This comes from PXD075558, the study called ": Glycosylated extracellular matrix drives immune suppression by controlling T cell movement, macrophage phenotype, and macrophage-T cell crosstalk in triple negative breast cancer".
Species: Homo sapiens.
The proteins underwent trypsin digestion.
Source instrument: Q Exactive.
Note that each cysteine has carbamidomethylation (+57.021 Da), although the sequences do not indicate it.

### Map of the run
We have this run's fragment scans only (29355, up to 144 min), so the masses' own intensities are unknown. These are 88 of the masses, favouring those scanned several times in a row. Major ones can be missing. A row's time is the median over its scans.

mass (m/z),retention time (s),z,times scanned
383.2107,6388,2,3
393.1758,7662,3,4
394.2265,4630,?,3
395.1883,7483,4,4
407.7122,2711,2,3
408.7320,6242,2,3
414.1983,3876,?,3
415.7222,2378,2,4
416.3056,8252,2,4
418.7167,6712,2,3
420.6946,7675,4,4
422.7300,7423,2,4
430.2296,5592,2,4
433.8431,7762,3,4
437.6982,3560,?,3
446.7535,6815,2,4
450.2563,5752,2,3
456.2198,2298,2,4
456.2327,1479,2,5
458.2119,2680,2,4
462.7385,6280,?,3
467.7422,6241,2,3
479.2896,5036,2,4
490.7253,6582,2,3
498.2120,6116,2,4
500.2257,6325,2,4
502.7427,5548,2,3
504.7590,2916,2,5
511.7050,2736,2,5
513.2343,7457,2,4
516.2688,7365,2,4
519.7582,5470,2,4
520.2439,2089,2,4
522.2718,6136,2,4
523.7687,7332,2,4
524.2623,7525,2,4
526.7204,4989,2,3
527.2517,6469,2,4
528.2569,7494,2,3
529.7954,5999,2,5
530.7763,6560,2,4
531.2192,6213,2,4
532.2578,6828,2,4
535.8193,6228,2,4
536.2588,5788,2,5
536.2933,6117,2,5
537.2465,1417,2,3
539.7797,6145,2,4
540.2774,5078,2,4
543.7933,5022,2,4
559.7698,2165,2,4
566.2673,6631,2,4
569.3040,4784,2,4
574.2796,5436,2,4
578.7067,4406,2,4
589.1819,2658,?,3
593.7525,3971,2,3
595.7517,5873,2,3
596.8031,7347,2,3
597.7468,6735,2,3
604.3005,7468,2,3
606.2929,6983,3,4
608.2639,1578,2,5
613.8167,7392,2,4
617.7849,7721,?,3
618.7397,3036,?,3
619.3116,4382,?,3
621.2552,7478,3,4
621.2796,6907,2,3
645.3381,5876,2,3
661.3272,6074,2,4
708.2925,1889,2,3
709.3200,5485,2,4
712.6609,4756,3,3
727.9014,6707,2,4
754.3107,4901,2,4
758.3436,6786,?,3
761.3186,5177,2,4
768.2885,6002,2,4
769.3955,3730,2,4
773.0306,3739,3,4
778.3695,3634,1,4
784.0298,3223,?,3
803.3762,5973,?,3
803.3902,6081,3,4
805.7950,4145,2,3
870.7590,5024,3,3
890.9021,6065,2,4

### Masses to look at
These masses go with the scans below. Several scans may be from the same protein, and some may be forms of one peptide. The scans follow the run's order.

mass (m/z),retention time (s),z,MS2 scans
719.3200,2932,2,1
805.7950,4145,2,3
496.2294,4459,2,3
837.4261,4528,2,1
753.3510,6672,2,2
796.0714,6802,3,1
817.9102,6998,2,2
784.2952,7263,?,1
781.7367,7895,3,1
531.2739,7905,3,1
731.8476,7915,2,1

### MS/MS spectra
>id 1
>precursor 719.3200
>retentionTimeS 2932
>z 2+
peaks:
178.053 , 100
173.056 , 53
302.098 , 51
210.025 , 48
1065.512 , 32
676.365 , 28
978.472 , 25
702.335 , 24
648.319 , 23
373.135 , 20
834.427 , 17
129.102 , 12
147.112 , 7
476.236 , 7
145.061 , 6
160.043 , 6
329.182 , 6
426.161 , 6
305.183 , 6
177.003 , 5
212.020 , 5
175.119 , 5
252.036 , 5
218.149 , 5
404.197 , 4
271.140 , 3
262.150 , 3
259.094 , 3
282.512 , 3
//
Peptide: [+43.0058]-EEASGSSVTAEEAK
Conf.: probable
Ion assignments:
m/z 147.112: y1
m/z 218.149: y2
m/z 476.236: y4
m/z 648.319: y6
m/z 834.427: y8
m/z 978.472: y10
m/z 1065.512: y11
m/z 173.056: b1
m/z 302.098: b2
m/z 373.135: b3
m/z 129.102: y1-H2O
m/z 329.182: y3-H2O
m/z 145.061: a1
m/z 259.094: internal EE

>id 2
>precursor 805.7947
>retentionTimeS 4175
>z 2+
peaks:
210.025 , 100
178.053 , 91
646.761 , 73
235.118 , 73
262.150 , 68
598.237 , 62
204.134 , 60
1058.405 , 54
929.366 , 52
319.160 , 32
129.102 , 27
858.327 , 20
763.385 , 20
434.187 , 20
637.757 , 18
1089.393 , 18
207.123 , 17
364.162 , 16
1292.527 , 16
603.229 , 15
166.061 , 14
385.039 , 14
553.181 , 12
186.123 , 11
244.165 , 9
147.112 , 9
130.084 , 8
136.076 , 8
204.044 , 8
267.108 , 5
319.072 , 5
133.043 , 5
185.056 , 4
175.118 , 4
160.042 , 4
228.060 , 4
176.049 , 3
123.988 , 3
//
Peptide: [+43.0058]-CDPHEATCYDDGK
Conf.: probable
Ion assignments:
m/z 147.112: y1
m/z 204.134: y2
m/z 319.160: y3
m/z 434.187: y4
m/z 858.327: y7
m/z 929.366: y8
m/z 1058.405: y9
m/z 598.237: y10++
m/z 1292.527: y11
m/z 646.761: y11++
m/z 204.044: b1
m/z 319.072: b2
m/z 553.181: b4
m/z 129.102: y1-H2O
m/z 130.084: y1-NH3
m/z 186.123: y2-H2O
m/z 637.757: y11-H2O++
m/z 176.049: a1
m/z 207.123: internal PH-CO
m/z 235.118: internal PH
m/z 267.108: internal HE
m/z 364.162: internal PHE
m/z 133.043: immonium C(cam)
m/z 136.076: immonium Y

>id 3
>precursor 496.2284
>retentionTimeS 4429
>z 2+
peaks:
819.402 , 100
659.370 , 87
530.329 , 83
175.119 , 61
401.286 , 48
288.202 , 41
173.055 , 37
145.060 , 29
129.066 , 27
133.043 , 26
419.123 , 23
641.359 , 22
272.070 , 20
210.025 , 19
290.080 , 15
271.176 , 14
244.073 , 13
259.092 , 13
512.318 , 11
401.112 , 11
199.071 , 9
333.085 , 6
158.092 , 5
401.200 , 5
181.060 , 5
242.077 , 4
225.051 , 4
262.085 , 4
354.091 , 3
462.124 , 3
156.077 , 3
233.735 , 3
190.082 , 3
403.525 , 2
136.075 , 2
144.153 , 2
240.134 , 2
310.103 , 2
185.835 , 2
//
Peptide: [+43.0058]-ECEEIIR
Conf.: probable
Ion assignments:
m/z 175.119: y1
m/z 288.202: y2
m/z 401.286: y3
m/z 530.329: y4
m/z 659.370: y5
m/z 819.402: y6
m/z 173.055: b1
m/z 333.085: b2
m/z 462.124: b3
m/z 158.092: y1-NH3
m/z 271.176: y2-NH3
m/z 512.318: y4-H2O
m/z 641.359: y5-H2O
m/z 401.200: y6-H2O++
m/z 145.060: a1
m/z 259.092: internal EE
m/z 262.085: internal CE-CO
m/z 272.070: internal CE-H2O
m/z 290.080: internal CE
m/z 401.112: internal CEE-H2O
m/z 419.123: internal CEE
m/z 133.043: immonium C(cam)

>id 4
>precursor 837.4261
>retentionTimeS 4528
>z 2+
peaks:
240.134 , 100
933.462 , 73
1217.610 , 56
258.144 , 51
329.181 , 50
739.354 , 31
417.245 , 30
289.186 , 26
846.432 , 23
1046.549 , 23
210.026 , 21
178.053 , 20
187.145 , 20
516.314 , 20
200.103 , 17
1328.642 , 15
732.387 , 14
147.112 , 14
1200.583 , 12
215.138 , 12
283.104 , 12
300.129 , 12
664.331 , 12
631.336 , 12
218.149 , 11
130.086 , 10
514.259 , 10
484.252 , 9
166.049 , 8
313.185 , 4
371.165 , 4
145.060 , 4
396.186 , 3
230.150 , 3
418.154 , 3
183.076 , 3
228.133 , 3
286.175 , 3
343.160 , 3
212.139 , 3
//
Peptide: [+43.0058]-TIAQGNLSNTDVQAAK
Conf.: probable
Ion assignments:
m/z 147.112: y1
m/z 218.149: y2
m/z 289.186: y3
m/z 417.245: y4
m/z 516.314: y5
m/z 631.336: y6
m/z 732.387: y7
m/z 846.432: y8
m/z 933.462: y9
m/z 1046.549: y10
m/z 1217.610: y12
m/z 145.060: b1
m/z 258.144: b2
m/z 329.181: b3
m/z 514.259: b5
m/z 130.086: y1-NH3
m/z 1200.583: y12-NH3
m/z 1328.642: y13-NH3
m/z 664.331: y13-H2O++
m/z 240.134: b2-H2O
m/z 230.150: a2
m/z 200.103: internal AQ
m/z 228.133: internal NL
m/z 300.129: internal QGN
m/z 313.185: internal IAQ
m/z 343.160: internal DVQ
m/z 371.165: internal AQGN
m/z 418.154: internal SNTD

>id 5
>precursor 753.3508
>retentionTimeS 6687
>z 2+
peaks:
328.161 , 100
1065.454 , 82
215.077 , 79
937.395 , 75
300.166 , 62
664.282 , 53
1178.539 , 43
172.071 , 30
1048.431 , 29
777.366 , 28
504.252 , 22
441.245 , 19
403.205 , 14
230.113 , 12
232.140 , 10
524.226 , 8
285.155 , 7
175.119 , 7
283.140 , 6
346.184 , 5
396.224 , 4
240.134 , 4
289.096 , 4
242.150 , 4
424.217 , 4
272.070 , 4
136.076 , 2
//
Peptide: [+43.0058]-GNLLQCICTGNGR
Conf.: probable
Ion assignments:
m/z 175.119: y1
m/z 232.140: y2
m/z 346.184: y3
m/z 403.205: y4
m/z 504.252: y5
m/z 664.282: y6
m/z 777.366: y7
m/z 937.395: y8
m/z 1065.454: y9
m/z 1178.539: y10
m/z 215.077: b2
m/z 328.161: b3
m/z 441.245: b4
m/z 1048.431: y9-NH3
m/z 524.226: y9-H2O++
m/z 424.217: b4-NH3
m/z 300.166: a3
m/z 172.071: internal GN
m/z 242.150: internal LQ
m/z 289.096: internal QC

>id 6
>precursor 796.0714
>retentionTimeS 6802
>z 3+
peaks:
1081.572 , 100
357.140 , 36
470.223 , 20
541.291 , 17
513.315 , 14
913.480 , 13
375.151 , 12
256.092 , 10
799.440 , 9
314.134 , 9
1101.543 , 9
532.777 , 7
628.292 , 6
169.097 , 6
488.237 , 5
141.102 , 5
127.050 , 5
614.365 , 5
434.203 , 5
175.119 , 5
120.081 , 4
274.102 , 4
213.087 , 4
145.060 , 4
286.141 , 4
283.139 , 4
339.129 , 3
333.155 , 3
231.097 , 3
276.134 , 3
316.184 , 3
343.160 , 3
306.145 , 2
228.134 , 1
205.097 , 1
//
Peptide: [+43.0058]-TETITGFQVDAVPANGQTPIQR
Conf.: possible
Ion assignments:
m/z 175.119: y1
m/z 513.315: y4
m/z 614.365: y5
m/z 799.440: y7
m/z 913.480: y8
m/z 1081.572: y10
m/z 541.291: y10++
m/z 145.060: b1
m/z 274.102: b2
m/z 375.151: b3
m/z 488.237: b4
m/z 532.777: y10-NH3++
m/z 256.092: b2-H2O
m/z 357.140: b3-H2O
m/z 470.223: b4-H2O
m/z 628.292: b6-H2O
m/z 141.102: internal PA-CO
m/z 169.097: internal PA
m/z 205.097: internal GF
m/z 213.087: internal ET-H2O
m/z 228.134: internal QV
m/z 231.097: internal ET
m/z 276.134: internal FQ
m/z 283.139: internal PAN
m/z 286.141: internal VDA
m/z 306.145: internal TGF
m/z 316.184: internal TIT
m/z 333.155: internal GFQ
m/z 343.160: internal QVD
m/z 434.203: internal TGFQ
m/z 120.081: immonium F

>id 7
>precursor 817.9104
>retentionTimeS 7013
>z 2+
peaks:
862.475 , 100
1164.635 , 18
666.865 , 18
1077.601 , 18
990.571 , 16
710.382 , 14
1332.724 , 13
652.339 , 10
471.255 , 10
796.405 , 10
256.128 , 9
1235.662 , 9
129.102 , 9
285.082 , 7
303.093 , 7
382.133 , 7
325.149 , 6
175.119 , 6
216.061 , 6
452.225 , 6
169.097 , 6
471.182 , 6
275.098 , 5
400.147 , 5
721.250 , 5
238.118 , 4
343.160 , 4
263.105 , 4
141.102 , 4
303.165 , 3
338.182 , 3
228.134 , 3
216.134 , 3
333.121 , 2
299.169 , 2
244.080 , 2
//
Peptide: [+43.0058]-GDSPASSKPISINYR
Conf.: probable
Ion assignments:
m/z 175.119: y1
m/z 338.182: y2
m/z 452.225: y3
m/z 652.339: y5
m/z 862.475: y7
m/z 990.571: y8
m/z 1077.601: y9
m/z 1164.635: y10
m/z 1235.662: y11
m/z 1332.724: y12
m/z 666.865: y12++
m/z 710.382: y13++
m/z 216.061: b2
m/z 303.093: b3
m/z 400.147: b4
m/z 471.182: b5
m/z 285.082: b3-H2O
m/z 382.133: b4-H2O
m/z 275.098: a3
m/z 141.102: internal PA-CO
m/z 169.097: internal PA
m/z 216.134: internal SK
m/z 228.134: internal IN
m/z 238.118: internal SPA-H2O
m/z 256.128: internal SPA
m/z 303.165: internal SSK
m/z 343.160: internal SPAS
m/z 471.255: internal PASSK

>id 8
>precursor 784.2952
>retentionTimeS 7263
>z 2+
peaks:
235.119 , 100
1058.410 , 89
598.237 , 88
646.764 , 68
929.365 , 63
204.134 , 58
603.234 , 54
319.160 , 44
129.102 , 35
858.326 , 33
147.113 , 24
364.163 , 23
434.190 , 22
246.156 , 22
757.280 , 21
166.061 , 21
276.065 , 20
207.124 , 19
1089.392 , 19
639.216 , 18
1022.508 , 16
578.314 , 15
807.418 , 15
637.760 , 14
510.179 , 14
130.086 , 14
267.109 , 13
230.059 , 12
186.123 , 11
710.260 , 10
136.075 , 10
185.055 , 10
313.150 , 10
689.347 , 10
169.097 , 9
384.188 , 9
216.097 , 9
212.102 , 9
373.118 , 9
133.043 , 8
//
Compared with scan 2, this peptide measures about 43.00 Da lighter. Shared peaks include scan 2's y2, y3, y4, y7, y8, y9, y10++ and y11++. Moved by the same mass: scan 2's b2 to 276.065, b4 to 510.179.
Peptide: CDPHEATCYDDGK
Conf.: confident
Ion assignments:
m/z 147.113: y1
m/z 204.134: y2
m/z 319.160: y3
m/z 434.190: y4
m/z 757.280: y6
m/z 858.326: y7
m/z 929.365: y8
m/z 1058.410: y9
m/z 598.237: y10++
m/z 646.764: y11++
m/z 276.065: b2
m/z 373.118: b3
m/z 510.179: b4
m/z 639.216: b5
m/z 710.260: b6
m/z 129.102: y1-H2O
m/z 130.086: y1-NH3
m/z 186.123: y2-H2O
m/z 637.760: y11-H2O++
m/z 133.043: a1
m/z 207.124: internal PH-CO
m/z 235.119: internal PH
m/z 267.109: internal HE
m/z 364.163: internal PHE
m/z 136.075: immonium Y

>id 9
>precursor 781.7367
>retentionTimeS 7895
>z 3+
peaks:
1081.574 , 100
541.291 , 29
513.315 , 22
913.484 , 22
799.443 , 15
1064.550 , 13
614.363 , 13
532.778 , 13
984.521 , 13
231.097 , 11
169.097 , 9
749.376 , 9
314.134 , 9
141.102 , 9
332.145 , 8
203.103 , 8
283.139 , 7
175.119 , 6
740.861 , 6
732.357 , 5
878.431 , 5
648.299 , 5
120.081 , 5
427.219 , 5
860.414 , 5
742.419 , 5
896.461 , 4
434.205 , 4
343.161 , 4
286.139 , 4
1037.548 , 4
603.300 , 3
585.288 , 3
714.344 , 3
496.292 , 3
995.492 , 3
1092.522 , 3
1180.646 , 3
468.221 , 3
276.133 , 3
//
Peptide: TETITGFQVDAVPANGQTPIQR
Conf.: confident
Ion assignments:
m/z 175.119: y1
m/z 513.315: y4
m/z 614.363: y5
m/z 742.419: y6
m/z 799.443: y7
m/z 913.484: y8
m/z 984.521: y9
m/z 1081.574: y10
m/z 541.291: y10++
m/z 1180.646: y11
m/z 231.097: b2
m/z 332.145: b3
m/z 603.300: b6
m/z 878.431: b8
m/z 1092.522: b10
m/z 496.292: y4-NH3
m/z 896.461: y8-NH3
m/z 1064.550: y10-NH3
m/z 532.778: y10-NH3++
m/z 314.134: b3-H2O
m/z 427.219: b4-H2O
m/z 585.288: b6-H2O
m/z 732.357: b7-H2O
m/z 860.414: b8-H2O
m/z 203.103: a2
m/z 141.102: internal PA-CO
m/z 169.097: internal PA
m/z 276.133: internal FQ
m/z 283.139: internal PAN
m/z 286.139: internal VDA
m/z 343.161: internal QVD
m/z 434.205: internal TGFQ
m/z 468.221: internal PANGQ
m/z 120.081: immonium F

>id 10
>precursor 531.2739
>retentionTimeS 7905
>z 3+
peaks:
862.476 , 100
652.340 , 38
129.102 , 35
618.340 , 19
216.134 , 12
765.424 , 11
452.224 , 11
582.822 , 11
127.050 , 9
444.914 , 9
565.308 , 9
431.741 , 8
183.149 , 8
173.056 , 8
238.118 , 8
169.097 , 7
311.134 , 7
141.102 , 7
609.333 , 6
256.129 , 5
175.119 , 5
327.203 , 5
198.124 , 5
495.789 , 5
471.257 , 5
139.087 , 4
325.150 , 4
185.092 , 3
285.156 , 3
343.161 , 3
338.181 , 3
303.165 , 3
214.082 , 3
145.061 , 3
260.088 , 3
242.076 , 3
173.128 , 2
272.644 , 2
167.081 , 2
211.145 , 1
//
Compared with scan 7, this peptide measures about 43.01 Da lighter. Recurring here: scan 7's y1, y2, y3, y5 and y7. Moved by the same mass: that scan's b2 to 173.056, b3 to 260.088.
Peptide: GDSPASSKPISINYR
Conf.: confident
Ion assignments:
m/z 175.119: y1
m/z 338.181: y2
m/z 452.224: y3
m/z 565.308: y4
m/z 652.340: y5
m/z 765.424: y6
m/z 862.476: y7
m/z 431.741: y7++
m/z 495.789: y8++
m/z 582.822: y10++
m/z 618.340: y11++
m/z 444.914: y12+++
m/z 173.056: b2
m/z 260.088: b3
m/z 609.333: y11-H2O++
m/z 242.076: b3-H2O
m/z 145.061: a2
m/z 141.102: internal PA-CO
m/z 167.081: internal SP-H2O
m/z 169.097: internal PA
m/z 183.149: internal PI-CO
m/z 185.092: internal SP
m/z 198.124: internal SK-H2O
m/z 211.145: internal PI
m/z 216.134: internal SK
m/z 238.118: internal SPA-H2O
m/z 256.129: internal SPA
m/z 285.156: internal SSK-H2O
m/z 303.165: internal SSK
m/z 343.161: internal SPAS
m/z 471.257: internal PASSK

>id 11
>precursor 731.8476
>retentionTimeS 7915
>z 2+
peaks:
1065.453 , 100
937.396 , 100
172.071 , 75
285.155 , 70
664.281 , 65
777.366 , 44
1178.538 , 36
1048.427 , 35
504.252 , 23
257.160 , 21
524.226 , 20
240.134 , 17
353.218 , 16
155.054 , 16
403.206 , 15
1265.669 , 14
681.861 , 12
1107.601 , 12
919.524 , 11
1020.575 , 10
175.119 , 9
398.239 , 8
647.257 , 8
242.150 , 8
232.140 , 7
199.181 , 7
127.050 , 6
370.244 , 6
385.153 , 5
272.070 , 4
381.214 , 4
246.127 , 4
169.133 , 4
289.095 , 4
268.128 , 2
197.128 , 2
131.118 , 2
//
Relative to scan 5, this peptide measures about 43.01 Da lighter. Recurring here: scan 5's y2, y4, y5, y6, y7, y8, y9 and y10. Moved by the same mass: scan 5's b2 to 172.071, b3 to 285.155, b4 to 398.239.
Peptide: GNLLQCICTGNGR
Conf.: confident
Ion assignments:
m/z 175.119: y1
m/z 232.140: y2
m/z 403.206: y4
m/z 504.252: y5
m/z 664.281: y6
m/z 777.366: y7
m/z 937.396: y8
m/z 1065.453: y9
m/z 1178.538: y10
m/z 172.071: b2
m/z 285.155: b3
m/z 398.239: b4
m/z 647.257: y6-NH3
m/z 1048.427: y9-NH3
m/z 524.226: y9-H2O++
m/z 268.128: b3-NH3
m/z 381.214: b4-NH3
m/z 257.160: a3
m/z 370.244: a4
m/z 242.150: internal LQ
m/z 289.095: internal QC

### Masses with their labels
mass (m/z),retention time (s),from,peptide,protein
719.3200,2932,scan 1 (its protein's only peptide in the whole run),[+43.0058]-EEASGSSVTAEEAK,XRCC5 (rests on one peptide)
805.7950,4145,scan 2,[+43.0058]-CDPHEATCYDDGK,FN1
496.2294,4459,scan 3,[+43.0058]-ECEEIIR,FGB
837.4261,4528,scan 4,[+43.0058]-TIAQGNLSNTDVQAAK,UQCRC2
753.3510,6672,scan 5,[+43.0058]-GNLLQCICTGNGR,FN1
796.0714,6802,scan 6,[+43.0058]-TETITGFQVDAVPANGQTPIQR (only a guess),"FN1, if the peptide is right"
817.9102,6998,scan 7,[+43.0058]-GDSPASSKPISINYR,FN1
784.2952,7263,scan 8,CDPHEATCYDDGK,FN1
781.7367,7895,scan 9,TETITGFQVDAVPANGQTPIQR,FN1
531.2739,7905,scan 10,GDSPASSKPISINYR,FN1
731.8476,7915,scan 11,GNLLQCICTGNGR,FN1

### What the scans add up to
- Scans 2, 5, 7, 8, 9, 10 and 11: 4 peptides of Fibronectin (FN1, P02751). These scans cover residues 253-265, 1616-1630, 1929-1950 and 2379-2391 of its 2477 residues. Scan 6 may belong here too.